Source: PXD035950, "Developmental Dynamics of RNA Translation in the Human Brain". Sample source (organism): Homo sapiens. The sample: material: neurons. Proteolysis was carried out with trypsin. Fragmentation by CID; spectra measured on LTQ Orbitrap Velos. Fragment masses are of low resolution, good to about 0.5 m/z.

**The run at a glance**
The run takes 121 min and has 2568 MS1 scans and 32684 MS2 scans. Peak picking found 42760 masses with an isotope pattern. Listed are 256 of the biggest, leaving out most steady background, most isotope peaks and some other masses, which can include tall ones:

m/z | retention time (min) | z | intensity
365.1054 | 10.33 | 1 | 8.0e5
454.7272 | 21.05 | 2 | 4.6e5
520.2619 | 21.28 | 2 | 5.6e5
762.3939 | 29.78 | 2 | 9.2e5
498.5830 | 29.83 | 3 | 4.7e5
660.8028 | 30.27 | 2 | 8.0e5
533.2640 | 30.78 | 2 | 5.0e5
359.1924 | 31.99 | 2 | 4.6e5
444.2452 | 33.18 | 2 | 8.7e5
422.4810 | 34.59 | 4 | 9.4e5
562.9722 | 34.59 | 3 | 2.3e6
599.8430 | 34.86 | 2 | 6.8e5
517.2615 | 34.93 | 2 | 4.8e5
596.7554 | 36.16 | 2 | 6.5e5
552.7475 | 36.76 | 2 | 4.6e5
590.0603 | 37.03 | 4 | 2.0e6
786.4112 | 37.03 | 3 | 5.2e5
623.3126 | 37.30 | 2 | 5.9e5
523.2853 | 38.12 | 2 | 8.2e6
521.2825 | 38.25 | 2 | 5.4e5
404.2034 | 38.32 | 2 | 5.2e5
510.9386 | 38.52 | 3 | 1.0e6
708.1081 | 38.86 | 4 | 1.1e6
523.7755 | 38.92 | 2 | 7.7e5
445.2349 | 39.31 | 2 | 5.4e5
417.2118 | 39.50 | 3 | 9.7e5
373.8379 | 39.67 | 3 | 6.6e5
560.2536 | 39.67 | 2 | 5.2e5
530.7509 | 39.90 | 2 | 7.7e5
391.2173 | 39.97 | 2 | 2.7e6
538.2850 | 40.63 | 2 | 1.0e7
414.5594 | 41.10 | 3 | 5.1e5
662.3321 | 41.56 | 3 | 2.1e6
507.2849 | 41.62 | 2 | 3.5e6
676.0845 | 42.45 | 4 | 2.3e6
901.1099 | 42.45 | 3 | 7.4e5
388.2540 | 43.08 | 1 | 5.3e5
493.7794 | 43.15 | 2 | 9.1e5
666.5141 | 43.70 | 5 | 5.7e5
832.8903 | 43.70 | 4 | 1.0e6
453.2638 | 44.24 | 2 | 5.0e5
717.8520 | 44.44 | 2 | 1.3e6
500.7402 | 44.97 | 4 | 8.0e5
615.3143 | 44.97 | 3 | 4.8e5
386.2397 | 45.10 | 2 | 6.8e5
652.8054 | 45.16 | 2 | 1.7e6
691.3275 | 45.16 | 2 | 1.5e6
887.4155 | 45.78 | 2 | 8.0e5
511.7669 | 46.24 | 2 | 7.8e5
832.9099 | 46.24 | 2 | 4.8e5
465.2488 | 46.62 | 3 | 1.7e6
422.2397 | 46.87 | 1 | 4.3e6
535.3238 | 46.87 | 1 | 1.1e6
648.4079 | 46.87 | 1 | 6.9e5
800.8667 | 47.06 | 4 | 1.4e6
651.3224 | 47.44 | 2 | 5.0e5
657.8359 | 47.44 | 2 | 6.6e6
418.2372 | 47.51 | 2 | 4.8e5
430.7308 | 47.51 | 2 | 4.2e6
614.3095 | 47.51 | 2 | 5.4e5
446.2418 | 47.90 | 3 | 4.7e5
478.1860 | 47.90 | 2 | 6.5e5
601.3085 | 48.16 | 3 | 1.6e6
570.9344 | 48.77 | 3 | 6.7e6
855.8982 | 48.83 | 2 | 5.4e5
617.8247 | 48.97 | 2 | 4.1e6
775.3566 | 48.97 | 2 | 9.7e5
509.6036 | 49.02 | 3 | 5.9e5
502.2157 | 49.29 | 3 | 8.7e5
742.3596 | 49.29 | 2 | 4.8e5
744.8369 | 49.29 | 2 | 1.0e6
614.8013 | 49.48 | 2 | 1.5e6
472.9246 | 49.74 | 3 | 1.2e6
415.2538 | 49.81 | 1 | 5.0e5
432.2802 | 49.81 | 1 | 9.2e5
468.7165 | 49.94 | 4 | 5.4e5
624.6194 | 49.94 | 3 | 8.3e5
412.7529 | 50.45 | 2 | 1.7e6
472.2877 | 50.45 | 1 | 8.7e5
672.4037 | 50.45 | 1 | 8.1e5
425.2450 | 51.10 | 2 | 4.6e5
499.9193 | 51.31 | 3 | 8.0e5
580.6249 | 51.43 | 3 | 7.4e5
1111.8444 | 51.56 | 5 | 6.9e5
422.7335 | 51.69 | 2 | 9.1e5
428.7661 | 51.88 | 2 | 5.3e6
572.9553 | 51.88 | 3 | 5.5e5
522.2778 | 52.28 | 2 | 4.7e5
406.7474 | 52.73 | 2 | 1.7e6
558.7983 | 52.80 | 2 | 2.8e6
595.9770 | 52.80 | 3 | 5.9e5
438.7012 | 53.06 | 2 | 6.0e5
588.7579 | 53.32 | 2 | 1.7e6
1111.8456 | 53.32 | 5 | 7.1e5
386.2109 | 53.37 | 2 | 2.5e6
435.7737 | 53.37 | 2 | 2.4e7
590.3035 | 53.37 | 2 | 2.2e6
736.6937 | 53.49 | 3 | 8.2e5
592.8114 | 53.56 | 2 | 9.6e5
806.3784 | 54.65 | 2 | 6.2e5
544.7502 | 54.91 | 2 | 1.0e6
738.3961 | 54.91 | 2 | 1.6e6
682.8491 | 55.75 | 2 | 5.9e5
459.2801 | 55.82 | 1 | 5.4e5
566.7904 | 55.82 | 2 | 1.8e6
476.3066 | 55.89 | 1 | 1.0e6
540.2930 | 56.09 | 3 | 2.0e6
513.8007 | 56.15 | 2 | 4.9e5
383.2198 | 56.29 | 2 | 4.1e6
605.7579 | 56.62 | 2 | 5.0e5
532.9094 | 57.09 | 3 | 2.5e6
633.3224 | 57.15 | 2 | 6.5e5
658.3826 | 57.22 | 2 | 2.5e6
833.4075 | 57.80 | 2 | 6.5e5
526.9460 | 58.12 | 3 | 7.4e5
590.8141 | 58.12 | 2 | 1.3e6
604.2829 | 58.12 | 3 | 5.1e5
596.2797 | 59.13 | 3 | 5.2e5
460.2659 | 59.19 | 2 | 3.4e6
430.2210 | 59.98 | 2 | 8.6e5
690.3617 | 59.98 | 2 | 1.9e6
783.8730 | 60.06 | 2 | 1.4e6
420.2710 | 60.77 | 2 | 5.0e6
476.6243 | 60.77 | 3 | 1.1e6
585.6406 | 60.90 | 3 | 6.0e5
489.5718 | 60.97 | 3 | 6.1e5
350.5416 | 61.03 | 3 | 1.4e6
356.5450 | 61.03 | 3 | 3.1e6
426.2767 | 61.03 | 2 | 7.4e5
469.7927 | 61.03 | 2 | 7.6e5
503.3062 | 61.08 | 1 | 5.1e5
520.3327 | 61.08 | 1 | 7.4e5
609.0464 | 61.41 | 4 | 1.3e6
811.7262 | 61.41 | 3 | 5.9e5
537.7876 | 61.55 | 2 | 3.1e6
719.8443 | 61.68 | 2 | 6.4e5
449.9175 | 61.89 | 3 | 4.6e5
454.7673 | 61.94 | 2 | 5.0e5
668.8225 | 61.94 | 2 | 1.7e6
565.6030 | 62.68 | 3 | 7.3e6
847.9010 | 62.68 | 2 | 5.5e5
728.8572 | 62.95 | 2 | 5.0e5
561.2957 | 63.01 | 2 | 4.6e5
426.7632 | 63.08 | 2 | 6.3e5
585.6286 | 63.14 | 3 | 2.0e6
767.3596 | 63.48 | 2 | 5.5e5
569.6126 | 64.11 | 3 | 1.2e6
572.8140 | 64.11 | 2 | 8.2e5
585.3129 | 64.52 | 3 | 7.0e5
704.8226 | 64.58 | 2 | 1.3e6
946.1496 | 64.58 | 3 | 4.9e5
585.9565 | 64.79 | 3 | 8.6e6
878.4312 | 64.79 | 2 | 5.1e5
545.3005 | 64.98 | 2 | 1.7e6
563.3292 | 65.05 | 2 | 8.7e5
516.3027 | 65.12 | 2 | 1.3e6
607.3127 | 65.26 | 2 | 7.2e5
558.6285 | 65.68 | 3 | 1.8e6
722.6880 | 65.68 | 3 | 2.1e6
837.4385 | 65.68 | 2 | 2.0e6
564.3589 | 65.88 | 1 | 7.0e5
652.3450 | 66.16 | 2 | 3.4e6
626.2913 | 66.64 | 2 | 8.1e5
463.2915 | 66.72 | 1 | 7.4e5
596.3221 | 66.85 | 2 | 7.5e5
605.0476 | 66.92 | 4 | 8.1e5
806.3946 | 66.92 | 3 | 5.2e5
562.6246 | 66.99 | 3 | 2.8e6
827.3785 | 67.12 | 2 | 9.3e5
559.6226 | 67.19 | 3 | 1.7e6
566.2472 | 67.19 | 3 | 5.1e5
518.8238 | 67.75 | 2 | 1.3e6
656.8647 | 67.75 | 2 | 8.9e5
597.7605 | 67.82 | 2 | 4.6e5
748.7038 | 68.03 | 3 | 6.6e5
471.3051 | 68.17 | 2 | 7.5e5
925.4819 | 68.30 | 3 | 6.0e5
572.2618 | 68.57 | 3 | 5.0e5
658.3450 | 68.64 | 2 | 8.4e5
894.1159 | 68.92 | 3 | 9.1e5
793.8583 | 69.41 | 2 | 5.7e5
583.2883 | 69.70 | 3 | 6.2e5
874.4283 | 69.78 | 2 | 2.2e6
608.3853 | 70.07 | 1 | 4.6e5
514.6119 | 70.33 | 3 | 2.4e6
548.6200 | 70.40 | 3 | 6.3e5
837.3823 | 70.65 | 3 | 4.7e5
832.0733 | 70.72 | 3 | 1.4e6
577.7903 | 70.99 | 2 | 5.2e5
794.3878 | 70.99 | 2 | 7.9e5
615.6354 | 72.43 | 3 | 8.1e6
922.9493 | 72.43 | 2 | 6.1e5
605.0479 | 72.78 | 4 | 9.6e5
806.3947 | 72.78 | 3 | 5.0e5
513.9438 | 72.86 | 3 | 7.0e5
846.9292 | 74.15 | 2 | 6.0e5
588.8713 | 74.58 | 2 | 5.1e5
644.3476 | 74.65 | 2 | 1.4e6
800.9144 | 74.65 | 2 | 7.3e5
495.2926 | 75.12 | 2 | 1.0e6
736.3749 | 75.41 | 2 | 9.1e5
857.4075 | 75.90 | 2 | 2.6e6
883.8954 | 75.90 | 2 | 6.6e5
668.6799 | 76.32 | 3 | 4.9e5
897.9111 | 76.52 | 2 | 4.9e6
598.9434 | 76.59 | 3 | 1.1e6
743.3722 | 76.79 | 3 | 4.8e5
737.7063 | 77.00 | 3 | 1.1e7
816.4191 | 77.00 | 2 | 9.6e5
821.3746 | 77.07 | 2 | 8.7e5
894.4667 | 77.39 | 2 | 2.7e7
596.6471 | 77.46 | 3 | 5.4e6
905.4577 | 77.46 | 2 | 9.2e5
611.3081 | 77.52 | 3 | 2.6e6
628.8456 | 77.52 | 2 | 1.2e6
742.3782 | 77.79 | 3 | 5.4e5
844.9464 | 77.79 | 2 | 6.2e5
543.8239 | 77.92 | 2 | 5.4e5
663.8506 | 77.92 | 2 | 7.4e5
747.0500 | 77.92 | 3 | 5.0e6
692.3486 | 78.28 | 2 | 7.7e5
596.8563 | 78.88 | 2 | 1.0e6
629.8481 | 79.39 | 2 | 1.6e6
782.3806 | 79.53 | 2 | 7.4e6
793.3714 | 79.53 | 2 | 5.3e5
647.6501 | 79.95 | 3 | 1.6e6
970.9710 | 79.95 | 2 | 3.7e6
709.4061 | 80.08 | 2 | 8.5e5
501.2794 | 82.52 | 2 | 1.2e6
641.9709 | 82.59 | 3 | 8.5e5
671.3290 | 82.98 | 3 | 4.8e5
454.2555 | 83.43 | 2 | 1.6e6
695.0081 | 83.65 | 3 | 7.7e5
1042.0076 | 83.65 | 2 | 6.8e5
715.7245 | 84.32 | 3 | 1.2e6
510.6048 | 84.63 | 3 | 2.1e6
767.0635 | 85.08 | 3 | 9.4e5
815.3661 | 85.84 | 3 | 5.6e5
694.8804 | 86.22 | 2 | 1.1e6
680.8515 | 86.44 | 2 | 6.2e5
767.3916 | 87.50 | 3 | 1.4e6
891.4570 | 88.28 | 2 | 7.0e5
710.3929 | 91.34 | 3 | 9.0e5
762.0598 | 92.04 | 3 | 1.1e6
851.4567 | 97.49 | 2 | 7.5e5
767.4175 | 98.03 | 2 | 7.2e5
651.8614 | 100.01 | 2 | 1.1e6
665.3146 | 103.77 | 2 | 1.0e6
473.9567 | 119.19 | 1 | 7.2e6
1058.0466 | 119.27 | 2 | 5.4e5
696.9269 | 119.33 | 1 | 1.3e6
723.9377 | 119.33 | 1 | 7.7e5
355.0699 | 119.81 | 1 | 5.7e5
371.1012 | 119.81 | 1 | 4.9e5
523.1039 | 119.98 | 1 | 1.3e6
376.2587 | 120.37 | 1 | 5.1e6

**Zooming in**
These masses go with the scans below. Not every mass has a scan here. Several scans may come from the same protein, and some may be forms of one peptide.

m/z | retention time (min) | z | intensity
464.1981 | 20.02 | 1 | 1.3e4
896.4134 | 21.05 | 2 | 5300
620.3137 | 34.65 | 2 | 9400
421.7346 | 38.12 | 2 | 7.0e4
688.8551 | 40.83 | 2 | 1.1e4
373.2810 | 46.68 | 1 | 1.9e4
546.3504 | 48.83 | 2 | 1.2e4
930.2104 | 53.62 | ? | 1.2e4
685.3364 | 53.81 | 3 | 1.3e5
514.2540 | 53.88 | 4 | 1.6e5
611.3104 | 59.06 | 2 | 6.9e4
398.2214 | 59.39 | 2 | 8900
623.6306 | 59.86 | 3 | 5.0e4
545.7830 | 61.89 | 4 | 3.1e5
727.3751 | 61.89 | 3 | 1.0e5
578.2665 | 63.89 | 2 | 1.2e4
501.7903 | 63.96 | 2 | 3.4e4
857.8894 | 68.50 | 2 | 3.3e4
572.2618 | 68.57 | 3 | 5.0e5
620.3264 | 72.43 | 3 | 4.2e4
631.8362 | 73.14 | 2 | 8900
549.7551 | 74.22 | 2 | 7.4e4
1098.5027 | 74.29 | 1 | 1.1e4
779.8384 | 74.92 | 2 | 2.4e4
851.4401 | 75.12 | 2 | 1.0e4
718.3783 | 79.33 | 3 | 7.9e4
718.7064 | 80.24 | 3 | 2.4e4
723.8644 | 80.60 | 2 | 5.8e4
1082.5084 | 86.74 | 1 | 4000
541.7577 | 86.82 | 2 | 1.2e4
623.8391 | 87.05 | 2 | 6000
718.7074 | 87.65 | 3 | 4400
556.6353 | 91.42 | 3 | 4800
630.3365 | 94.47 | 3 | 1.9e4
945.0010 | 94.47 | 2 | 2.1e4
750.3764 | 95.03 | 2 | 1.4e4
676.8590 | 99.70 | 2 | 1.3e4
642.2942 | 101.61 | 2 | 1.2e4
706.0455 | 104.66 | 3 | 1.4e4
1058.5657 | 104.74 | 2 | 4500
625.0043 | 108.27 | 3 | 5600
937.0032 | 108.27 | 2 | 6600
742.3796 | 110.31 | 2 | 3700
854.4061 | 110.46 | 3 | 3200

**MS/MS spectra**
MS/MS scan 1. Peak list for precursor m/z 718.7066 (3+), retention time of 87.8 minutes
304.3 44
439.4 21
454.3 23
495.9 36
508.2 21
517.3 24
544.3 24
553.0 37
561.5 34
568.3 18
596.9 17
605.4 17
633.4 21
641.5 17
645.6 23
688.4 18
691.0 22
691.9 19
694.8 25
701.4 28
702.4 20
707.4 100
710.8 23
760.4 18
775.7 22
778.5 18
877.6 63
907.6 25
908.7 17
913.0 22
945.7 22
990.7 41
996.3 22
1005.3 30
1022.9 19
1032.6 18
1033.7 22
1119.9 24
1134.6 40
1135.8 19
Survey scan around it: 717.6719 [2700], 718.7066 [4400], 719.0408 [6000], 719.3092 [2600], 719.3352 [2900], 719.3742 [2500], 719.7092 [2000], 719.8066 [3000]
Top candidate: N[Deamidated]AIHDILVSSASGNSNELALK - tentative, 60%
Protein: cAMP-dependent protein kinase inhibitor alpha (PKIA, P61925), if the peptide is right
Peak labels:
- 877.6: b(8)
- 561.5: b(11)++
- 691.0: b(14)++
- 945.7: y(9)
- 439.4: b(8)++
- 760.4: b(7)-H2O
- 1032.6: y(10)
- 778.5: b(7)
- 605.4: b(12)++

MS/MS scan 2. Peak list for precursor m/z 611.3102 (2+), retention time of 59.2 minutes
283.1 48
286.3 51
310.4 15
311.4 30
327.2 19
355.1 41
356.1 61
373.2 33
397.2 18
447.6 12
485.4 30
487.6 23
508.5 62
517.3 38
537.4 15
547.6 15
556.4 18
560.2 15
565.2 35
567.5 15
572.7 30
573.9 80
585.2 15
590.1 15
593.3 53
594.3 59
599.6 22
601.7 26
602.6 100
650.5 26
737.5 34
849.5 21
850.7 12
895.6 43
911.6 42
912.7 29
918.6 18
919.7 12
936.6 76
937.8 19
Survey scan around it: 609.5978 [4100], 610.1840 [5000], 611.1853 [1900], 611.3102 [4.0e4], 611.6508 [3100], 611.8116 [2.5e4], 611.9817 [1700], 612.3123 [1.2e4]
Top candidate: QVVSASYNSPIG - confident, 99%
Protein: Isoform 2 of PDZ and LIM domain protein 3 (PDLIM3, Q53GG5-2) (or a close relative)
Peak labels:
- 602.6: prec-H2O++
- 936.6: b(9)
- 286.3: y(3)
- 895.6: y(9)
- 737.5: y(7)
- 485.4: b(5)
- 650.5: y(6)
- 849.5: b(8)
- 327.2: b(3)
- 918.6: b(9)-H2O
- 310.4: b(3)-NH3
- 850.7: b(8) 13C
- 919.7: b(9)-H2O 13C

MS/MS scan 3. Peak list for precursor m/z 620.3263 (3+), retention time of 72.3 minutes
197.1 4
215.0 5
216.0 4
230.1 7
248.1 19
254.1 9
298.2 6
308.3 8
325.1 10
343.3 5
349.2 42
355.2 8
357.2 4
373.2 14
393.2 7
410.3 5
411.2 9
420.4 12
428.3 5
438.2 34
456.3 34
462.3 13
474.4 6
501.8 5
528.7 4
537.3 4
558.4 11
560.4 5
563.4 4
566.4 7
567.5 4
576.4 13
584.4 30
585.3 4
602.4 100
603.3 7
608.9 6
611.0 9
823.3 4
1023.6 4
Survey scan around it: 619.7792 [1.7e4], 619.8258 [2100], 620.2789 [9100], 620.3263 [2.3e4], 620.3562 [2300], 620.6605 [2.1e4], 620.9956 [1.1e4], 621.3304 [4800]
Top candidate: TITLEVEPSDTIENVKA - leaning, 75%
Protein: Ubiquitin-ribosomal protein eL40 fusion protein (UBA52, P62987) (or a close relative), if the peptide is right
Peak labels:
- 558.4: b(5)
- 411.2: b(4)-H2O
- 298.2: b(3)-H2O
- 560.4: y(5)
- 215.0: b(2)
- 823.3: y(15)++
- 537.3: y(10)++
- 197.1: b(2)-H2O

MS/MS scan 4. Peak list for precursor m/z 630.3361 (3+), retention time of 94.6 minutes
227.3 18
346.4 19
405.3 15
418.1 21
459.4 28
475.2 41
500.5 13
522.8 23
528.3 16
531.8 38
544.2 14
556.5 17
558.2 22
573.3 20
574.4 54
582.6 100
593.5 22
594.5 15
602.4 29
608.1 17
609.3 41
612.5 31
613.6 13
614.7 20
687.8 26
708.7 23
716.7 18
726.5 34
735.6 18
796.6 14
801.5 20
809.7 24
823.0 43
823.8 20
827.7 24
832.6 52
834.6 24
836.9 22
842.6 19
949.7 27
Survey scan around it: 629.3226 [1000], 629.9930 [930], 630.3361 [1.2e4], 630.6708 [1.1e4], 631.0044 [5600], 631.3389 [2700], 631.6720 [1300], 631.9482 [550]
Top candidate: LLAEEAVTLDM[Oxidation]LDLGAAK - confident, 99%
Protein: ATP synthase F(1) complex subunit delta, mitochondrial (ATP5F1D, P30049)
Peak labels:
- 582.6: y(11)++
- 574.4: y(6)
- 475.2: y(9)++
- 531.8: y(10)++
- 726.5: b(7)
- 459.4: y(5)
- 949.7: y(9)
- 687.8: y(7)
- 827.7: b(8)
- 834.6: y(8)
- 836.9: b(16)++
- 418.1: y(8)++
- 346.4: y(4)
- 227.3: b(2)
- 556.5: b(5)
- 796.6: y(15)++

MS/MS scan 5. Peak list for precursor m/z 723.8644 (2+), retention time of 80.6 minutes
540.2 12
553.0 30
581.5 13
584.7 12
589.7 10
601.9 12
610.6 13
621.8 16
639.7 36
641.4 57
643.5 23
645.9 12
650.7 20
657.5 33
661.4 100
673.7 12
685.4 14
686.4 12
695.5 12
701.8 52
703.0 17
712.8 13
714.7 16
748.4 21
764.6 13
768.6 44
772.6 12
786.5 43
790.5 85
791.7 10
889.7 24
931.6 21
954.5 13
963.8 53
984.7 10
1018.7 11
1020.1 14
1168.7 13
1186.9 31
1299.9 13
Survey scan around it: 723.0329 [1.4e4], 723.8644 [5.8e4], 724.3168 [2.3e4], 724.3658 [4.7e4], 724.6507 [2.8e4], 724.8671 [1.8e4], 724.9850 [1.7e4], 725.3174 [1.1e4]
Top candidate: TITLEVEPSDTIE - confident, 99%
Protein: Ubiquitin-ribosomal protein eL40 fusion protein (UBA52, P62987) (or a close relative)
Peak labels:
- 661.4: y(6)
- 790.5: y(7)
- 768.6: b(7)-H2O
- 786.5: b(7)
- 657.5: b(6)
- 1168.7: b(11)-H2O
- 1299.9: b(12)
- 1018.7: y(9)

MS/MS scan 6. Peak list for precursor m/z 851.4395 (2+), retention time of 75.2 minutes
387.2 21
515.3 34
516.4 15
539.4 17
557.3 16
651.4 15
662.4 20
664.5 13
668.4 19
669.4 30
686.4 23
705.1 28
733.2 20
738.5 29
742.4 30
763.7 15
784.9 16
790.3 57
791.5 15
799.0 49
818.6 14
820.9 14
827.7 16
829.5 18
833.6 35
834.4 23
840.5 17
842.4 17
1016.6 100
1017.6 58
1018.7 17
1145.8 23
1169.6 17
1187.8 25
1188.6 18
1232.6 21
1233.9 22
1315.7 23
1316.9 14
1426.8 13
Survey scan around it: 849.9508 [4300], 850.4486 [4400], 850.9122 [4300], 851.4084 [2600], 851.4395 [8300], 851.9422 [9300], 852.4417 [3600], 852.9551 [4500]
Top candidate: INLESEPQEFKPIGT - confident, 99%
Protein: Isoform 2 of PDZ and LIM domain protein 3 (PDLIM3, Q53GG5-2) (or a close relative)
Peak labels:
- 1016.6: y(9)
- 1017.6: y(9) 13C
- 515.3: y(5)
- 669.4: b(6)-NH3
- 686.4: b(6)
- 1315.7: b(11)
- 1232.6: y(11)
- 387.2: y(4)
- 662.4: y(6)
- 668.4: b(6)-H2O
- 539.4: b(5)-H2O
- 842.4: prec-H2O++
- 1169.6: b(10)-H2O
- 557.3: b(5)
- 791.5: y(7)
- 516.4: y(5) 13C
- 1316.9: b(11) 13C

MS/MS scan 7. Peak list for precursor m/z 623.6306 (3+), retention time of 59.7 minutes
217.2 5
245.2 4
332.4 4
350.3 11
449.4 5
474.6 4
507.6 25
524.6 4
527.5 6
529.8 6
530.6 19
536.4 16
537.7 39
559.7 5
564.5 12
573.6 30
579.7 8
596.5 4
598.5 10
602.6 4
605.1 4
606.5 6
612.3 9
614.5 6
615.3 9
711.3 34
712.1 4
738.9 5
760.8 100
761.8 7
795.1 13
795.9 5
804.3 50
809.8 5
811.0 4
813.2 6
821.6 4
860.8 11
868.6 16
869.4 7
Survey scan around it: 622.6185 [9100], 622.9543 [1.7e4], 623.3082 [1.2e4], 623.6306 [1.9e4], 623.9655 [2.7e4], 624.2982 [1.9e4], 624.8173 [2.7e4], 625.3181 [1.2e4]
Top candidate: IDRGETHLWSPQVSED - leaning, 75%
Protein: Isoform 2 of PDZ and LIM domain protein 3 (PDLIM3, Q53GG5-2) (or a close relative), if the peptide is right
Peak labels:
- 760.8: b(13)++
- 804.3: b(14)++
- 711.3: b(12)++
- 507.6: b(13)+++
- 536.4: b(14)+++
- 868.6: b(15)++
- 795.1: b(14)-H2O++
- 350.3: y(3)
- 598.5: b(10)++
- 579.7: b(15)+++
- 449.4: y(4)
- 245.2: y(2)-H2O

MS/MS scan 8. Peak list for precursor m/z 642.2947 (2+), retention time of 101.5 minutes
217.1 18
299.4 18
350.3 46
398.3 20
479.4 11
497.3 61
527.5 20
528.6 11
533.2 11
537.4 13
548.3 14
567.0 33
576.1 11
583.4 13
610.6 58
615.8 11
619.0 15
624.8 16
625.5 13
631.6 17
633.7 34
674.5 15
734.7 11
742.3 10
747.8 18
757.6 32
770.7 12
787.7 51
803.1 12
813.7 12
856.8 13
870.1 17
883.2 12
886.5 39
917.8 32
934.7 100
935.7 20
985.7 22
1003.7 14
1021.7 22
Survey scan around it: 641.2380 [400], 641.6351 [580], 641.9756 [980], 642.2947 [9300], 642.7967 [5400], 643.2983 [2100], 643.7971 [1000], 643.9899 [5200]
Top candidate: ANLVEM[Oxidation]LFSED - confident, 99%
Protein: Thioredoxin domain-containing protein 17 (TXNDC17, Q9BRA2)
Peak labels:
- 934.7: b(8)
- 497.3: y(4)
- 610.6: y(5)
- 787.7: b(7)
- 350.3: y(3)
- 886.5: y(7)
- 633.7: prec-H2O++
- 757.6: y(6)
- 1021.7: b(9)
- 985.7: y(8)
- 398.3: b(4)
- 935.7: b(8) 13C
- 527.5: b(5)
- 299.4: b(3)
- 674.5: b(6)
- 1003.7: b(9)-H2O
- 479.4: y(4)-H2O

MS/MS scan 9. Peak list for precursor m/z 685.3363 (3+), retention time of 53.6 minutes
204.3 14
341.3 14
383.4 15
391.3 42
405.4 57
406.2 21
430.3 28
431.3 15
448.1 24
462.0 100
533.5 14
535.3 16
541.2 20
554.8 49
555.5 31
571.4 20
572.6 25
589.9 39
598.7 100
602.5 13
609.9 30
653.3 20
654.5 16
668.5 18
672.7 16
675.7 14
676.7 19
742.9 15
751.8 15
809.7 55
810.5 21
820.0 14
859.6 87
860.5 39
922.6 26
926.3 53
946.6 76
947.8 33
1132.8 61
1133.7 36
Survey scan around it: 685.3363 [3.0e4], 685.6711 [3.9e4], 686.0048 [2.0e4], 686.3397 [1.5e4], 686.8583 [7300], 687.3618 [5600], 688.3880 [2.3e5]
Top candidate: IDRGETHLWSPQVSEDGK - confident, 99%
Protein: Isoform 2 of PDZ and LIM domain protein 3 (PDLIM3, Q53GG5-2) (or a close relative)
Peak labels:
- 598.7: b(10)++
- 462.0: b(8)++ or y(12)+++
- 859.6: y(8)
- 946.6: y(9)
- 1132.8: y(10)
- 405.4: b(7)++
- 926.3: b(16)++
- 554.8: b(9)++
- 860.5: y(8) 13C
- 1133.7: y(10) 13C
- 430.3: y(4)-H2O or y(8)++
- 922.6: b(8)
- 571.4: b(5)
- 535.3: y(5)
- 204.3: y(2)

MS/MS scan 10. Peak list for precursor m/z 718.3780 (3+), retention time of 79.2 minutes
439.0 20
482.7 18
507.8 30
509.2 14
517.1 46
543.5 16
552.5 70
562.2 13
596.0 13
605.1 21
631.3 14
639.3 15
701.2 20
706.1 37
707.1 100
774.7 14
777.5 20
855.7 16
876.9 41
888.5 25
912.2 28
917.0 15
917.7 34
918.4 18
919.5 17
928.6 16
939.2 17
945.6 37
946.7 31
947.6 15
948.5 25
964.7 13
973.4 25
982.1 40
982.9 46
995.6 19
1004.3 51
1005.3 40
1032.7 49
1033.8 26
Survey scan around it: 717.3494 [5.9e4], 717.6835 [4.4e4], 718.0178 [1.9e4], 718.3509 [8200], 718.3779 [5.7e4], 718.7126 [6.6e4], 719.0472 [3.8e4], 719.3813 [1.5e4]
Top candidate: NAIHDILVSSASGNSNELALK - confident, 99%
Protein: cAMP-dependent protein kinase inhibitor alpha (PKIA, P61925)
Peak labels:
- 552.5: y(11)++
- 1004.3: b(20)++
- 1032.7: y(10)
- 517.1: y(10)++
- 945.6: y(9)
- 912.2: b(18)++
- 1033.8: y(10) 13C
- 888.5: y(8)
- 605.1: b(12)++
- 777.5: b(7)
- 439.0: b(8)++
- 855.7: b(17)++
- 543.5: y(11)-H2O++
- 639.3: y(13)++
- 596.0: y(12)++ or b(12)-H2O++

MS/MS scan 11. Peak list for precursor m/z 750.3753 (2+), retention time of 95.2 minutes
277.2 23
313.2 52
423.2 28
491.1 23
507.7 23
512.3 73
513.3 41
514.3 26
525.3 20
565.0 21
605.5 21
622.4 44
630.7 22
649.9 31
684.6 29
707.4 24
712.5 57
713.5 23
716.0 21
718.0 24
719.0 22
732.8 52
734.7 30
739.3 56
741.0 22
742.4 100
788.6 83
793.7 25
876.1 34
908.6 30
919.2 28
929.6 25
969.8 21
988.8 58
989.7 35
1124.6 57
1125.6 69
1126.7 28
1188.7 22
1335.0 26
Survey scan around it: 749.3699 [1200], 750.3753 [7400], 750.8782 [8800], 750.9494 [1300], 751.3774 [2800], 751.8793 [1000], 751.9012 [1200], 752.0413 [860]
Top candidate: YLVPSDITVAQFM[Oxidation] - fairly confident, 95%
Protein: Gamma-aminobutyric acid receptor-associated protein-like 2 (GABARAPL2, P60520)
Peak labels:
- 788.6: b(7)
- 512.3: y(4)
- 988.8: b(9)
- 712.5: y(6)
- 1124.6: y(10)
- 313.2: y(2)
- 989.7: b(9) 13C
- 423.2: y(3)-H2O
- 1335.0: b(12)
- 713.5: y(6) 13C
- 277.2: b(2)

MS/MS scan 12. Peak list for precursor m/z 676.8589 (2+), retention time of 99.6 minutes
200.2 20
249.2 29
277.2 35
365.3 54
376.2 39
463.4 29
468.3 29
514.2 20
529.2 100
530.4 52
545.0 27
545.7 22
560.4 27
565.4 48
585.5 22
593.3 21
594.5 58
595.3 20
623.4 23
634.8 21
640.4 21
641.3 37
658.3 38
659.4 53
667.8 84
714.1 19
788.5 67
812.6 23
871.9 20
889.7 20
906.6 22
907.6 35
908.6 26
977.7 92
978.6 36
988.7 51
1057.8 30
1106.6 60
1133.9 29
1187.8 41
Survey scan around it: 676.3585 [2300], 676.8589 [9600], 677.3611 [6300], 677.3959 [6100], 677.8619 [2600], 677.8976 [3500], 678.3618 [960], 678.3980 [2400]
Against scan 11, the neutral mass is about 147.03 Da lighter. Shared peaks include that scan's b(2), b(7) and b(9). Moved by the same mass: that scan's b(12) to 1187.8 (b(11) here), y(4) to 365.3 (y(3) here), y(6) to 565.4 (y(5) here), y(10) to 977.7 (y(9) here).
Top candidate: YLVPSDITVAQF - confident, 99%
Protein: Gamma-aminobutyric acid receptor-associated protein-like 2 (GABARAPL2, P60520)
Peak labels:
- 977.7: y(9)
- 667.8: prec-H2O++
- 788.5: b(7)
- 365.3: y(3)
- 988.7: b(9)
- 565.4: y(5)
- 1187.8: b(11)
- 376.2: b(3)
- 978.6: y(9) 13C
- 277.2: b(2)
- 249.2: a(2)
- 560.4: b(5)
- 889.7: b(8)

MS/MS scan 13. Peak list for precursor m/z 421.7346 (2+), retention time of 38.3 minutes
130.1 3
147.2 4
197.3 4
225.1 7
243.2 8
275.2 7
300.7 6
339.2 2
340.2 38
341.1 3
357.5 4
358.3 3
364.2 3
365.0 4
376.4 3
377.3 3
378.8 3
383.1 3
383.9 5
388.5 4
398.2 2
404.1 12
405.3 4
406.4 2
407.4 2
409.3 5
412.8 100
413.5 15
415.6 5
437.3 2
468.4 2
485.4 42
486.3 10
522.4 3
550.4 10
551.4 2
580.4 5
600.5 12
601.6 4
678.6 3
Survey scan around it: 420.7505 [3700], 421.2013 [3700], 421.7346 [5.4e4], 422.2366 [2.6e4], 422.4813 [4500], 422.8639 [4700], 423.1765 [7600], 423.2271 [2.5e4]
Top candidate: ELDPIQK - fairly confident, 90% / QDLELPK - doubtful, 5%
Peak labels, taking the likeliest candidate:
- 412.8: prec-H2O++
- 485.4: y(4)
- 340.2: b(3)-H2O
- 600.5: y(5)
- 550.4: b(5)-H2O
- 486.3: y(4) 13C
- 243.2: b(2)
- 225.1: b(2)-H2O
- 275.2: y(2)
- 601.6: y(5) 13C
- 388.5: y(3)
- 147.2: y(1)
- 468.4: y(4)-NH3
- 437.3: b(4)-H2O
- 551.4: b(5)-H2O 13C

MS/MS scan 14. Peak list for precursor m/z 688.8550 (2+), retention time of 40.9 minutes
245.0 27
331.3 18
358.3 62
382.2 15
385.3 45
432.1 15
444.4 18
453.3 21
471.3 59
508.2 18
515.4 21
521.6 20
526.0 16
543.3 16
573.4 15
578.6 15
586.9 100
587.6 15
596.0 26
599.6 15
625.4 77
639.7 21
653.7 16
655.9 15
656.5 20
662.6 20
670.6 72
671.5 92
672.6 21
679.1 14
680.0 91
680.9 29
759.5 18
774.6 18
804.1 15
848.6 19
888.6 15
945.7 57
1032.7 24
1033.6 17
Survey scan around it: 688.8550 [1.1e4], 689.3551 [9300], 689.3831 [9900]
Against scan 10, this peptide measures about 776.42 Da lighter. Recurring here: that scan's y(8), y(9), y(10) and y(13)++.
Top candidate: VSSASGNSNELALK - confident, 99%
Protein: cAMP-dependent protein kinase inhibitor alpha (PKIA, P61925)
Peak labels:
- 680.0: prec-H2O++
- 471.3: b(6)-H2O
- 945.7: y(9)
- 596.0: y(12)++
- 1032.7: y(10)
- 639.7: y(13)++
- 774.6: y(7)
- 331.3: y(3)
- 444.4: y(4)
- 1033.6: y(10) 13C
- 573.4: y(5)
- 432.1: b(5)
- 888.6: y(8)

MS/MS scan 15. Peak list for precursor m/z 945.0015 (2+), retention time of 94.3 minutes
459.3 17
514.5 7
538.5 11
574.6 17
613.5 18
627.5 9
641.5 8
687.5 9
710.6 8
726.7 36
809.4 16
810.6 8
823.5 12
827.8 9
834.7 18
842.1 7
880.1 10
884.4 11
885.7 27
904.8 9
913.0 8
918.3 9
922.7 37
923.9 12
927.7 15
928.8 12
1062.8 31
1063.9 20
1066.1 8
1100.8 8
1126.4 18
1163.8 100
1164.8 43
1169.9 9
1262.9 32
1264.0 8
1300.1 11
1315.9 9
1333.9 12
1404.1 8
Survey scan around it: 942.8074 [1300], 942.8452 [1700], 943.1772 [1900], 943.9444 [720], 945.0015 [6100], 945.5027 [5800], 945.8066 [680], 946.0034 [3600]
Same neutral mass as scan 4, at another charge and at about the same time. Recurring here: scan 4's b(7), b(8), y(5), y(6), y(7) and y(8).
Top candidate: LLAEEAVTLDM[Oxidation]LDLGAAK - fairly confident, 90%
Protein: ATP synthase F(1) complex subunit delta, mitochondrial (ATP5F1D, P30049)
Peak labels:
- 1163.8: y(11)
- 1164.8: y(11) 13C
- 922.7: b(9)-H2O
- 726.7: b(7)
- 1262.9: y(12)
- 1062.8: y(10)
- 1063.9: y(10) 13C
- 834.7: y(8)
- 459.3: y(5)
- 574.6: y(6)
- 1333.9: y(13)
- 923.9: b(9)-H2O 13C
- 538.5: b(5)-H2O
- 687.5: y(7)
- 627.5: b(6)
- 827.8: b(8)
- 1315.9: b(12)
- 1264.0: y(12) 13C

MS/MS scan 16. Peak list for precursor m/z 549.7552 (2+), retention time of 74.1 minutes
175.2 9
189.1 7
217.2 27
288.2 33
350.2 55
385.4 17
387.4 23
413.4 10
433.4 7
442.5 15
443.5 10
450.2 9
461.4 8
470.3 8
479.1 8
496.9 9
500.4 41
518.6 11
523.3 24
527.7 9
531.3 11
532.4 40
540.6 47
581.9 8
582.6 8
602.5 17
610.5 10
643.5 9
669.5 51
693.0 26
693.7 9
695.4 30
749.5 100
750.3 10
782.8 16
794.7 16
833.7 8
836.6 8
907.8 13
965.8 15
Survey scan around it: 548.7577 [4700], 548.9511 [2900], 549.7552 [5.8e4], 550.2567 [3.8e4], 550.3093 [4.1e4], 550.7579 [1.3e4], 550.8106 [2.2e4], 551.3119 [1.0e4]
Relative to scan 8, the neutral mass is about 185.08 Da lighter. Shared peaks include that scan's y(3) and y(5). Moved by the same mass: that scan's b(7) to 602.5 (b(5) here), b(8) to 749.5 (b(6) here), b(9) to 836.6 (b(7) here).
Top candidate: LVEM[Oxidation]LFSED - confident, 98%
Protein: Thioredoxin domain-containing protein 17 (TXNDC17, Q9BRA2)
Peak labels:
- 749.5: b(6)
- 350.2: y(3)
- 540.6: prec-H2O++
- 602.5: b(5)
- 610.5: y(5)
- 750.3: b(6) 13C
- 836.6: b(7)
- 461.4: a(4)

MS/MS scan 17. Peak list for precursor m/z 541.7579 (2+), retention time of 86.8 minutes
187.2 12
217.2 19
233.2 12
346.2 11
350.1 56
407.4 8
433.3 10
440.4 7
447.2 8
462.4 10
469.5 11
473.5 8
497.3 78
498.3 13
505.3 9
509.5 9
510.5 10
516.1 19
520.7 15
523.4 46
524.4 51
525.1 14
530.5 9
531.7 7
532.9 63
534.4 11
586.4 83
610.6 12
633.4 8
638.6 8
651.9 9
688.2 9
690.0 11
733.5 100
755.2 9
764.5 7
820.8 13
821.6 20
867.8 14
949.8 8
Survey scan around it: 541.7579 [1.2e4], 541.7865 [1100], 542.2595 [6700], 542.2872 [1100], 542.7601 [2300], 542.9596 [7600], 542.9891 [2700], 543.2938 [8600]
Relative to scan 16, the neutral mass is about 15.99 Da lighter. Shared peaks include scan 16's y(3). Moved by the same mass: that scan's b(5) to 586.4, b(6) to 733.5, b(7) to 820.8.
Top candidate: LVEMLFSED - fairly confident, 95%
Protein: Thioredoxin domain-containing protein 17 (TXNDC17, Q9BRA2)
Peak labels:
- 733.5: b(6)
- 586.4: b(5)
- 497.3: y(4)
- 532.9: prec-H2O++
- 350.1: y(3)
- 498.3: y(4) 13C
- 820.8: b(7)
- 949.8: b(8)
- 473.5: b(4)

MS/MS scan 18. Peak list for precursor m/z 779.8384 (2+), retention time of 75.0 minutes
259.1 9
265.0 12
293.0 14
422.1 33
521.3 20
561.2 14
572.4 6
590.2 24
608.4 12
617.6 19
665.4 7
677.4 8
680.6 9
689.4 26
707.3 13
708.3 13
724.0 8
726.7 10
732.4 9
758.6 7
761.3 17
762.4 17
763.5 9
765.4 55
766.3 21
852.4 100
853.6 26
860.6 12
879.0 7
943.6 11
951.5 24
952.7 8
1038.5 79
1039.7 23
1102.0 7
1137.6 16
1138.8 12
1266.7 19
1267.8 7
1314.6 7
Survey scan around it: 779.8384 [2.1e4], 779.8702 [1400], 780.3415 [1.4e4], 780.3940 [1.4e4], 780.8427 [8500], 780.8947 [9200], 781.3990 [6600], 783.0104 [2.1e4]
Top candidate: YEEVSVSGFEEFH - confident, 99%
Protein: Thioredoxin domain-containing protein 17 (TXNDC17, Q9BRA2)
Peak labels:
- 852.4: y(7)
- 1038.5: y(9)
- 765.4: y(6)
- 422.1: b(3)
- 689.4: b(6)-H2O or y(12)-H2O++
- 590.2: b(5)-H2O
- 951.5: y(8)
- 1039.7: y(9) 13C
- 766.3: y(6) 13C
- 521.3: b(4)
- 1266.7: y(11)
- 1137.6: y(10)
- 561.2: y(4)
- 707.3: b(6)
- 708.3: y(5)
- 608.4: b(5)
- 265.0: a(2)
- 952.7: y(8) 13C
- 1267.8: y(11) 13C

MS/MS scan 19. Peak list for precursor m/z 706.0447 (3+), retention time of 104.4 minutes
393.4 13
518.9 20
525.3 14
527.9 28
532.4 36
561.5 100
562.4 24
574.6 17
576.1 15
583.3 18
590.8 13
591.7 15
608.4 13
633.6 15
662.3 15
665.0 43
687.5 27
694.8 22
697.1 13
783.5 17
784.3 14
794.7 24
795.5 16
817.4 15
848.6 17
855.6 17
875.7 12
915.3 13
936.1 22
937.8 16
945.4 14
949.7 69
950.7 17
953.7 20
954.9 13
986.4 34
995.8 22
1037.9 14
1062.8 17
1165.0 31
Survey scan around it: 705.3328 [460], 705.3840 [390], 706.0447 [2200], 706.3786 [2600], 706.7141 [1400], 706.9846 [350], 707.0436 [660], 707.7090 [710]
Compared with scan 15, the neutral mass is about 227.12 Da heavier. Shared peaks include that scan's y(6), y(7) and y(10). Shifted by that mass: that scan's b(7) to 953.7 (b(9) here).
Top candidate: VQLLAEEAVTLDM[Oxidation]LDLGAAK - fairly confident, 85%
Protein: ATP synthase F(1) complex subunit delta, mitochondrial (ATP5F1D, P30049)
Peak labels:
- 949.7: y(9)
- 527.9: b(10)++
- 687.5: y(7)
- 518.9: b(10)-H2O++
- 953.7: b(9)
- 950.7: y(9) 13C
- 1062.8: y(10)
- 783.5: b(7)
- 574.6: y(6)
- 945.4: y(18)++

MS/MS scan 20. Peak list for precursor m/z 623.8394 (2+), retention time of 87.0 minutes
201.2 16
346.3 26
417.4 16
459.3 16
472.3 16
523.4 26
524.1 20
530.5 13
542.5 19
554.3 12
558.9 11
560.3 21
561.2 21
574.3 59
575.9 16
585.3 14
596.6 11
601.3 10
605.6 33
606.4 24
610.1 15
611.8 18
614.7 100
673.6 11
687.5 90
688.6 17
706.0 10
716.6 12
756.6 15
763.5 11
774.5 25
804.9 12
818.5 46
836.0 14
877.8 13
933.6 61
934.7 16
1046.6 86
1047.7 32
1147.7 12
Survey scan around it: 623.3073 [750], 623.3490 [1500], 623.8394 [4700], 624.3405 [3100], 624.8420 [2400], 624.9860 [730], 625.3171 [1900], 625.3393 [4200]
Against scan 4, this peptide measures about 642.32 Da lighter. The peaks in common include scan 4's y(4), y(5), y(6) and y(7).
Top candidate: VTLDMLDLGAAK - confident, 99%
Protein: ATP synthase F(1) complex subunit delta, mitochondrial (ATP5F1D, P30049)
Peak labels:
- 614.7: prec-H2O++
- 687.5: y(7)
- 1046.6: y(10)
- 933.6: y(9)
- 574.3: y(6)
- 818.5: y(8)
- 1047.7: y(10) 13C
- 346.3: y(4)
- 560.3: b(5)
- 688.6: y(7) 13C
- 934.7: y(9) 13C
- 459.3: y(5)
- 201.2: b(2)
- 1147.7: y(11)

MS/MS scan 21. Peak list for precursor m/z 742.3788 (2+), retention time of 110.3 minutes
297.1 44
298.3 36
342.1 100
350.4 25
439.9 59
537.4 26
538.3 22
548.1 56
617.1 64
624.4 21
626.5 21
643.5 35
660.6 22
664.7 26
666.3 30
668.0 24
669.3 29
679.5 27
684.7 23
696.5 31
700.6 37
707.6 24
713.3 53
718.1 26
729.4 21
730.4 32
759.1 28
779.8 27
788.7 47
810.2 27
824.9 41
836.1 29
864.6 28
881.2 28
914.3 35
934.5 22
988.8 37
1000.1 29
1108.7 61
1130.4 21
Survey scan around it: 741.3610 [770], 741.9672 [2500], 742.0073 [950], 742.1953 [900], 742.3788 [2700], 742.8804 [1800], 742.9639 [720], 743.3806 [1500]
Top candidate: unknown

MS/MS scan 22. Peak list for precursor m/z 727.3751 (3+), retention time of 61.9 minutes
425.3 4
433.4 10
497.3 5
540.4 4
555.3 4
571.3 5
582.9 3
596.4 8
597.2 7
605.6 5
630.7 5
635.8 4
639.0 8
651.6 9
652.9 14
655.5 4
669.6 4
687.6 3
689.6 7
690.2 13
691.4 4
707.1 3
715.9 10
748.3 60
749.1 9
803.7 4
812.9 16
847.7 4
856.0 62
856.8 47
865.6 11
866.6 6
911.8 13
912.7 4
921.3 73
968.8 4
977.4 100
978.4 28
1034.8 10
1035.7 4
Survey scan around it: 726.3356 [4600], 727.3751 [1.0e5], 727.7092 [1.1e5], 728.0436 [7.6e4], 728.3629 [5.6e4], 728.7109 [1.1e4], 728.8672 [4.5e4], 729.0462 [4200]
Top candidate: INLESEPQEFKPIGTAHNR - confident, 99%
Protein: Isoform 2 of PDZ and LIM domain protein 3 (PDLIM3, Q53GG5-2) (or a close relative)
Peak labels:
- 977.4: y(17)++
- 856.0: y(15)++
- 748.3: y(13)++
- 812.9: y(14)++
- 911.8: y(16)-H2O++ or b(8)
- 865.6: y(8)
- 433.4: y(8)++
- 866.6: y(8) 13C
- 540.4: b(5)-NH3
- 655.5: y(6)
- 707.1: b(12)++

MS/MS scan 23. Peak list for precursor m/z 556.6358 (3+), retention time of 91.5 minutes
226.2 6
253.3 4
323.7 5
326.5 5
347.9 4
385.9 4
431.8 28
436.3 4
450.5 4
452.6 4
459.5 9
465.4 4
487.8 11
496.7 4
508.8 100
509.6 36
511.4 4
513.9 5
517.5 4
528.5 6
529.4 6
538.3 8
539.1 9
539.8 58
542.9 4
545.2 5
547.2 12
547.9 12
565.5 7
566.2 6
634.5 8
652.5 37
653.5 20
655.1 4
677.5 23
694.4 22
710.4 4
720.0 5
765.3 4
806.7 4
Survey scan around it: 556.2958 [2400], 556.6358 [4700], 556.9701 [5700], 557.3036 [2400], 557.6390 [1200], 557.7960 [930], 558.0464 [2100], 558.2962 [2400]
Top candidate: PQTVILPGPAPW[Dioxidation]GFR - doubtful, 35%
Protein: Isoform 2 of PDZ and LIM domain protein 3 (PDLIM3, Q53GG5-2) (or a close relative), if the peptide is right
Peak labels:
- 508.8: y(9)++
- 652.5: b(6)
- 431.8: y(7)++
- 694.4: y(5)
- 653.5: b(6) 13C
- 487.8: b(10)++
- 634.5: b(6)-H2O
- 565.5: y(10)++
- 226.2: b(2)
- 511.4: a(5)

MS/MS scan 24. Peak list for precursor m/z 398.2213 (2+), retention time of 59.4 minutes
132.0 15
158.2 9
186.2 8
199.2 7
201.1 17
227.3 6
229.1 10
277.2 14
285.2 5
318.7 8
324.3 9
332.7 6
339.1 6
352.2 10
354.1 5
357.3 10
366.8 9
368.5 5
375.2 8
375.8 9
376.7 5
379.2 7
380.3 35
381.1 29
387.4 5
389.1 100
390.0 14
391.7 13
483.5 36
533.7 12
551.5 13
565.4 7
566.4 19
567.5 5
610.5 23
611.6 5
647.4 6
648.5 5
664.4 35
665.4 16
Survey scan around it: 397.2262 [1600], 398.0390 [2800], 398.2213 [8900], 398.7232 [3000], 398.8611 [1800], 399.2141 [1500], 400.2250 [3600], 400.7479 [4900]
Top candidate: NAIHDIL - leaning, 80%
Protein: cAMP-dependent protein kinase inhibitor alpha (PKIA, P61925), if the peptide is right
Peak labels:
- 389.1: prec-H2O++
- 664.4: b(6)
- 610.5: y(5)
- 665.4: b(6) 13C
- 551.5: b(5)
- 158.2: a(2)
- 186.2: b(2)
- 647.4: b(6)-NH3
- 227.3: y(2)-H2O
- 611.6: y(5) 13C

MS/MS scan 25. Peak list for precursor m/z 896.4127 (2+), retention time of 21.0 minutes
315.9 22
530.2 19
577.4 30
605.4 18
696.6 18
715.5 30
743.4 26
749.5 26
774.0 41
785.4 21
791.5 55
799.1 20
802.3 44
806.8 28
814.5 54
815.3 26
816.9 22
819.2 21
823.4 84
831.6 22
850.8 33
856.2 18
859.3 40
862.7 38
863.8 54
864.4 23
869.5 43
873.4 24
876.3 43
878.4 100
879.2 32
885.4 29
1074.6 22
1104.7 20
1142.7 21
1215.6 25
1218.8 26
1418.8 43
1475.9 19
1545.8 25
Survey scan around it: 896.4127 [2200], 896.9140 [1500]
Top candidate: VM[Oxidation]KPQDSGSSANEQAVQ - confident, 99%
Protein: Elongin-B (ELOB, Q15370)
Peak labels:
- 823.4: b(16)++
- 802.3: b(7)
- 859.3: b(8)
- 715.5: b(6)
- 1218.8: b(12)
- 1545.8: y(15)
- 831.6: a(8)
- 785.4: b(7)-NH3
- 1104.7: b(11)
- 1475.9: b(14)

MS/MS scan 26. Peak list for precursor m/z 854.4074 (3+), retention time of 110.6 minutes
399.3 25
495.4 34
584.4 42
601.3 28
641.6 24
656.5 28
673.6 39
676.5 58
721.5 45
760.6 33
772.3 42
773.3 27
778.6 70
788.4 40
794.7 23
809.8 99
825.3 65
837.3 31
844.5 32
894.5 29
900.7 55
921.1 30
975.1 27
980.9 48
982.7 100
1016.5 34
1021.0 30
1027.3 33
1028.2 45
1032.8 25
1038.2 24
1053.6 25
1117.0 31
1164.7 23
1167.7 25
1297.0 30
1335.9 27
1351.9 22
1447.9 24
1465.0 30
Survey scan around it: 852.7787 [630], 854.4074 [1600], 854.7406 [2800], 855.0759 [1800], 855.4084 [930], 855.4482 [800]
Top candidate: AAAANLC[Propionamide]PGDVILAIDGFGTESM[Oxidation]TH - leaning, 80%
Protein: Isoform 2 of PDZ and LIM domain protein 3 (PDLIM3, Q53GG5-2) (or a close relative), if the peptide is right
Peak labels:
- 982.7: y(9)
- 778.6: y(7)
- 676.5: b(14)++
- 721.5: y(6)
- 584.4: b(12)++
- 1027.3: b(21)-H2O++
- 921.1: b(19)++
- 1465.0: b(15)
- 1167.7: b(12)
- 399.3: b(5)
- 1447.9: b(15)-NH3
- 1351.9: b(14)

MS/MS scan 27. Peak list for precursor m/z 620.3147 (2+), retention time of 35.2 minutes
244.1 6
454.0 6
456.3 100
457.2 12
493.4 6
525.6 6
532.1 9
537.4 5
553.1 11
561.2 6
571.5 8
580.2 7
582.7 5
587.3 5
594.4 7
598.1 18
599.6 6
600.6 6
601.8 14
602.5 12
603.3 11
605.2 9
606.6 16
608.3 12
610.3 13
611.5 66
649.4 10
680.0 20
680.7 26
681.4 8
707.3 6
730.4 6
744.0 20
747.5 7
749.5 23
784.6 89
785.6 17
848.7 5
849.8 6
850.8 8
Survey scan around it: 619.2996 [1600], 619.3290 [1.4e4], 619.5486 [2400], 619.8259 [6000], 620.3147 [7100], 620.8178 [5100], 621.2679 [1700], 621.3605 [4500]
Top candidate: no peptide assigned

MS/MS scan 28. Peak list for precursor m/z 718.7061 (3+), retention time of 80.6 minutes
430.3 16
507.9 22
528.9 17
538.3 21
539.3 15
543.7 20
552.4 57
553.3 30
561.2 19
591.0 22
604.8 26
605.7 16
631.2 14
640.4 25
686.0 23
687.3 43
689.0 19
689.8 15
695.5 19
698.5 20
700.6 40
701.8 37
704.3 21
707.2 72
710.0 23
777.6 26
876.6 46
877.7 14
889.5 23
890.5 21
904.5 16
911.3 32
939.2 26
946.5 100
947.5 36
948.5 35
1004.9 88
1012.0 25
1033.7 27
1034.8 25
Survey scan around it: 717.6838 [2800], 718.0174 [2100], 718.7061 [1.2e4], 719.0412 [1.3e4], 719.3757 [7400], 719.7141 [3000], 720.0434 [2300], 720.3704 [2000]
Top candidate: NAIHDILVSSASGN[Deamidated]SNELALK - tentative, 60% / NAIHDILVSSASGNSN[Deamidated]ELALK - doubtful, 25%
Protein: cAMP-dependent protein kinase inhibitor alpha (PKIA, P61925)
Peak labels, taking the likeliest candidate:
- 946.5: y(9)
- 1004.9: b(20)++
- 552.4: b(11)-H2O++ or y(11)++
- 876.6: b(8)
- 687.3: y(6)
- 947.5: y(9) 13C
- 1033.7: y(10)
- 777.6: b(7)
- 939.2: b(19)-H2O++
- 604.8: b(12)++
- 889.5: y(8)
- 877.7: b(8) 13C

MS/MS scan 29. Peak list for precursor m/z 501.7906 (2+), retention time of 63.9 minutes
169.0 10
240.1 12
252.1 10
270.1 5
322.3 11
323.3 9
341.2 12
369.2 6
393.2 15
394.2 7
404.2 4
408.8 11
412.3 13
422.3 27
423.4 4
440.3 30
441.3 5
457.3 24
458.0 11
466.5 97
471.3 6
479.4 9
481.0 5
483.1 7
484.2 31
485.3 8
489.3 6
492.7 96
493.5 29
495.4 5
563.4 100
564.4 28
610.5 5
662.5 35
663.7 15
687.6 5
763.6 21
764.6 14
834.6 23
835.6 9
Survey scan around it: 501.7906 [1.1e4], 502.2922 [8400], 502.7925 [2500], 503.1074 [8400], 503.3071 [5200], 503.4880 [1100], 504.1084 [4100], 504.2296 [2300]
Top candidate: APATVGLAFR - confident, 99%
Protein: Elongin-B (ELOB, Q15370)
Peak labels:
- 563.4: y(5)
- 466.5: y(9)++
- 492.7: prec-H2O++
- 662.5: y(6)
- 440.3: b(5)
- 564.4: y(5) 13C
- 422.3: b(5)-H2O
- 457.3: y(9)-H2O++
- 834.6: y(8)
- 763.6: y(7)
- 663.7: y(6) 13C
- 393.2: y(3)
- 412.3: a(5)
- 240.1: b(3)
- 341.2: b(4)
- 408.8: y(8)-H2O++
- 322.3: y(2)
- 169.0: b(2)
- 835.6: y(8) 13C
- 479.4: b(6)-H2O
- 489.3: y(4)-NH3
- 441.3: b(5) 13C
- 610.5: b(7)
- 423.4: b(5)-H2O 13C

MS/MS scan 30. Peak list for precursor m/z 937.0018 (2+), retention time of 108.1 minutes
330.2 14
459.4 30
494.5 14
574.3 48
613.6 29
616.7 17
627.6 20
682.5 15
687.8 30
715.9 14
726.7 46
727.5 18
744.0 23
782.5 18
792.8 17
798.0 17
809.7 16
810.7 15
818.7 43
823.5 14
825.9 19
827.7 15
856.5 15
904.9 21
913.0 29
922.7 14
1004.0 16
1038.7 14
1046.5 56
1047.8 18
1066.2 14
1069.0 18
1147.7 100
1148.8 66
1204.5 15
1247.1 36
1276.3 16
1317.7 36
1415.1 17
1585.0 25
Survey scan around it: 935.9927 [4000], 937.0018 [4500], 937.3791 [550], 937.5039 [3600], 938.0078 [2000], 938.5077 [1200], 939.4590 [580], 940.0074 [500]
Compared with scan 4, this peptide measures about 16.00 Da lighter. Recurring here: that scan's b(7), b(8), y(5), y(6) and y(7). Moved by the same mass: scan 4's y(8) to 818.7.
Top candidate: LLAEEAVTLDMLDLGAAK - confident, 99%
Protein: ATP synthase F(1) complex subunit delta, mitochondrial (ATP5F1D, P30049)
Peak labels:
- 1147.7: y(11)
- 1148.8: y(11) 13C
- 1046.5: y(10)
- 574.3: y(6)
- 726.7: b(7)
- 818.7: y(8)
- 1317.7: y(13)
- 1247.1: y(12)
- 459.4: y(5)
- 687.8: y(7)
- 1585.0: b(15)
- 627.6: b(6)
- 1415.1: b(13)
- 809.7: b(8)-H2O
- 827.7: b(8)
- 922.7: b(9)-H2O

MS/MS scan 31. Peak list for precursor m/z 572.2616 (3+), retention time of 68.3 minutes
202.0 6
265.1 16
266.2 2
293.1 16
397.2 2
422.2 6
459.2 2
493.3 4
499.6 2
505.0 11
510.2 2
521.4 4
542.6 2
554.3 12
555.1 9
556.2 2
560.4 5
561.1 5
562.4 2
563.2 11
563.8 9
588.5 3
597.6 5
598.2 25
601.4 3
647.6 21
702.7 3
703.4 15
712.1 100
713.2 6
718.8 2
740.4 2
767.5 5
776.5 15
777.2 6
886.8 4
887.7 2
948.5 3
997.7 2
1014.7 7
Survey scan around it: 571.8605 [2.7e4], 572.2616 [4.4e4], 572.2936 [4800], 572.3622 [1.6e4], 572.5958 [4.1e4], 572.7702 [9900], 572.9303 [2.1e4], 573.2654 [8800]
Top candidate: YEEVSVSGFEEFHR - confident, 99%
Protein: Thioredoxin domain-containing protein 17 (TXNDC17, Q9BRA2)
Peak labels:
- 712.1: y(12)++
- 598.2: y(10)++
- 647.6: y(11)++
- 293.1: b(2)
- 265.1: a(2)
- 776.5: y(13)++
- 554.3: y(9)++
- 505.0: y(8)++
- 422.2: b(3)
- 767.5: y(13)-H2O++
- 521.4: b(4)
- 493.3: a(4)
- 459.2: y(3)

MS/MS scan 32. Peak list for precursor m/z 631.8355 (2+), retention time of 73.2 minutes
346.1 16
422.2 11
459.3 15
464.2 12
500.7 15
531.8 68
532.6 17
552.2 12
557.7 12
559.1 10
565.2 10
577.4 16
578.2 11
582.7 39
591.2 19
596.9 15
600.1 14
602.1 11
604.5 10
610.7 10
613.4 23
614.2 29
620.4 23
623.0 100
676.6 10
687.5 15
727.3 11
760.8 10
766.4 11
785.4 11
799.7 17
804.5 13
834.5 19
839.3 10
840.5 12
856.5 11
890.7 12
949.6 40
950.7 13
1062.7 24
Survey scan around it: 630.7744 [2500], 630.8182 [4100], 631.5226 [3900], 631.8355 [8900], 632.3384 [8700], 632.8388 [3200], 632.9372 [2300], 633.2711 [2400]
Compared with scan 20, the neutral mass is about 15.99 Da heavier. Shared peaks include scan 20's y(4), y(5) and y(7). Moved by the same mass: that scan's y(8) to 834.5, y(9) to 949.6, y(10) to 1062.7.
Top candidate: VTLDM[Oxidation]LDLGAAK - confident, 99%
Protein: ATP synthase F(1) complex subunit delta, mitochondrial (ATP5F1D, P30049)
Peak labels:
- 623.0: prec-H2O++
- 531.8: y(10)++
- 949.6: y(9)
- 582.7: y(11)++
- 1062.7: y(10)
- 834.5: y(8)
- 346.1: y(4)
- 687.5: y(7)
- 459.3: y(5)
- 804.5: b(7)
- 950.7: y(9) 13C

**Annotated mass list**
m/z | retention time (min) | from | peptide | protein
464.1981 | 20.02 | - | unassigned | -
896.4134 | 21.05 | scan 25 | VM[Oxidation]KPQDSGSSANEQAVQ | ELOB
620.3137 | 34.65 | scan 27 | unassigned | -
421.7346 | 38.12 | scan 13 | ELDPIQK | -
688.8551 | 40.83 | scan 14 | VSSASGNSNELALK | PKIA
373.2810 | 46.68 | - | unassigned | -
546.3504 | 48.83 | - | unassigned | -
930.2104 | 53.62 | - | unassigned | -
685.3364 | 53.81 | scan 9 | IDRGETHLWSPQVSEDGK | PDLIM3 (or a close relative)
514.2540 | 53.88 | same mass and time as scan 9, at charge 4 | IDRGETHLWSPQVSEDGK | PDLIM3 (or a close relative)
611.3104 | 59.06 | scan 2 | QVVSASYNSPIG | PDLIM3 (or a close relative)
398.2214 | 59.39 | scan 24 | NAIHDIL (uncertain) | PKIA, if the peptide is right
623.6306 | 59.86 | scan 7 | IDRGETHLWSPQVSED (uncertain) | PDLIM3 (or a close relative), if the peptide is right
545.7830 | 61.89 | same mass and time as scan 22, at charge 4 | INLESEPQEFKPIGTAHNR | PDLIM3 (or a close relative)
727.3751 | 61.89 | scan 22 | INLESEPQEFKPIGTAHNR | PDLIM3 (or a close relative)
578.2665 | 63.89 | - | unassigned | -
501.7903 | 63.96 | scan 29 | APATVGLAFR | ELOB
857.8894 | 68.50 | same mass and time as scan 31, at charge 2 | YEEVSVSGFEEFHR | TXNDC17
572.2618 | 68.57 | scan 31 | YEEVSVSGFEEFHR | TXNDC17
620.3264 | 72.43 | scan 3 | TITLEVEPSDTIENVKA (uncertain) | UBA52 (or a close relative), if the peptide is right
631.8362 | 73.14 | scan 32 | VTLDM[Oxidation]LDLGAAK | ATP5F1D
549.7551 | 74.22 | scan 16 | LVEM[Oxidation]LFSED | TXNDC17
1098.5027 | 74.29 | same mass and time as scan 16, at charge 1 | LVEM[Oxidation]LFSED | TXNDC17
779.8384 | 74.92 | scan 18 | YEEVSVSGFEEFH | TXNDC17
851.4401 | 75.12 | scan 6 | INLESEPQEFKPIGT | PDLIM3 (or a close relative)
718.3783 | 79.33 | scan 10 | NAIHDILVSSASGNSNELALK | PKIA
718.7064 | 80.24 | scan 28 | NAIHDILVSSASGN[Deamidated]SNELALK (site uncertain) | PKIA
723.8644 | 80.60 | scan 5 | TITLEVEPSDTIE | UBA52 (or a close relative)
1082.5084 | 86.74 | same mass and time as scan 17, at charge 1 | LVEMLFSED | TXNDC17
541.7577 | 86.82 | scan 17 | LVEMLFSED | TXNDC17
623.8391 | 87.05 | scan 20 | VTLDMLDLGAAK | ATP5F1D
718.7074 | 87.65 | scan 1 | N[Deamidated]AIHDILVSSASGNSNELALK (uncertain) | PKIA, if the peptide is right
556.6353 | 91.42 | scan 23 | PQTVILPGPAPW[Dioxidation]GFR (only a guess) | PDLIM3 (or a close relative), if the peptide is right
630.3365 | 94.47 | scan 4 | LLAEEAVTLDM[Oxidation]LDLGAAK | ATP5F1D
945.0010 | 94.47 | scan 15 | LLAEEAVTLDM[Oxidation]LDLGAAK | ATP5F1D
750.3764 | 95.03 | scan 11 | YLVPSDITVAQFM[Oxidation] | GABARAPL2
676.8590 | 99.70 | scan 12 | YLVPSDITVAQF | GABARAPL2
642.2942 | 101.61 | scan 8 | ANLVEM[Oxidation]LFSED | TXNDC17
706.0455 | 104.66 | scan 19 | VQLLAEEAVTLDM[Oxidation]LDLGAAK | ATP5F1D
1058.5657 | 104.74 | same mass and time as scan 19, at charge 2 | VQLLAEEAVTLDM[Oxidation]LDLGAAK | ATP5F1D
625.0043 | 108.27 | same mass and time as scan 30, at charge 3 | LLAEEAVTLDMLDLGAAK | ATP5F1D
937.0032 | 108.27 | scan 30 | LLAEEAVTLDMLDLGAAK | ATP5F1D
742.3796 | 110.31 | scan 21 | unassigned | -
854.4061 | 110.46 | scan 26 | AAAANLC[Propionamide]PGDVILAIDGFGTESM[Oxidation]TH (uncertain) | PDLIM3 (or a close relative), if the peptide is right

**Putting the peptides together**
- Scans 2, 6, 9 and 22: 4 peptides of Isoform 2 of PDZ and LIM domain protein 3 (PDLIM3, Q53GG5-2). These scans cover residues 80-97, 103-121 and 137-148 of its 316 residues. Each could also come from a close relative. Scans 7, 23 and 26 may belong here too.
- Scans 4, 15, 19, 20, 30 and 32: 3 peptides of ATP synthase F(1) complex subunit delta, mitochondrial (ATP5F1D, P30049). These scans cover residues 112-131 of its 168 residues.
- Scans 8, 16, 17, 18 and 31: 4 peptides of Thioredoxin domain-containing protein 17 (TXNDC17, Q9BRA2). These scans cover residues 4-17 and 113-123 of its 123 residues.
- Scans 10, 14 and 28: 2 peptides of cAMP-dependent protein kinase inhibitor alpha (PKIA, P61925). These scans cover residues 21-41 of its 76 residues. Scans 1 and 24 may belong here too.
- Scans 11 and 12: 2 peptides of Gamma-aminobutyric acid receptor-associated protein-like 2 (GABARAPL2, P60520). These scans cover residues 49-61 of its 117 residues.
- Scans 25 and 29: 2 peptides of Elongin-B (ELOB, Q15370). These scans cover residues 71-80 and 102-118 of its 118 residues.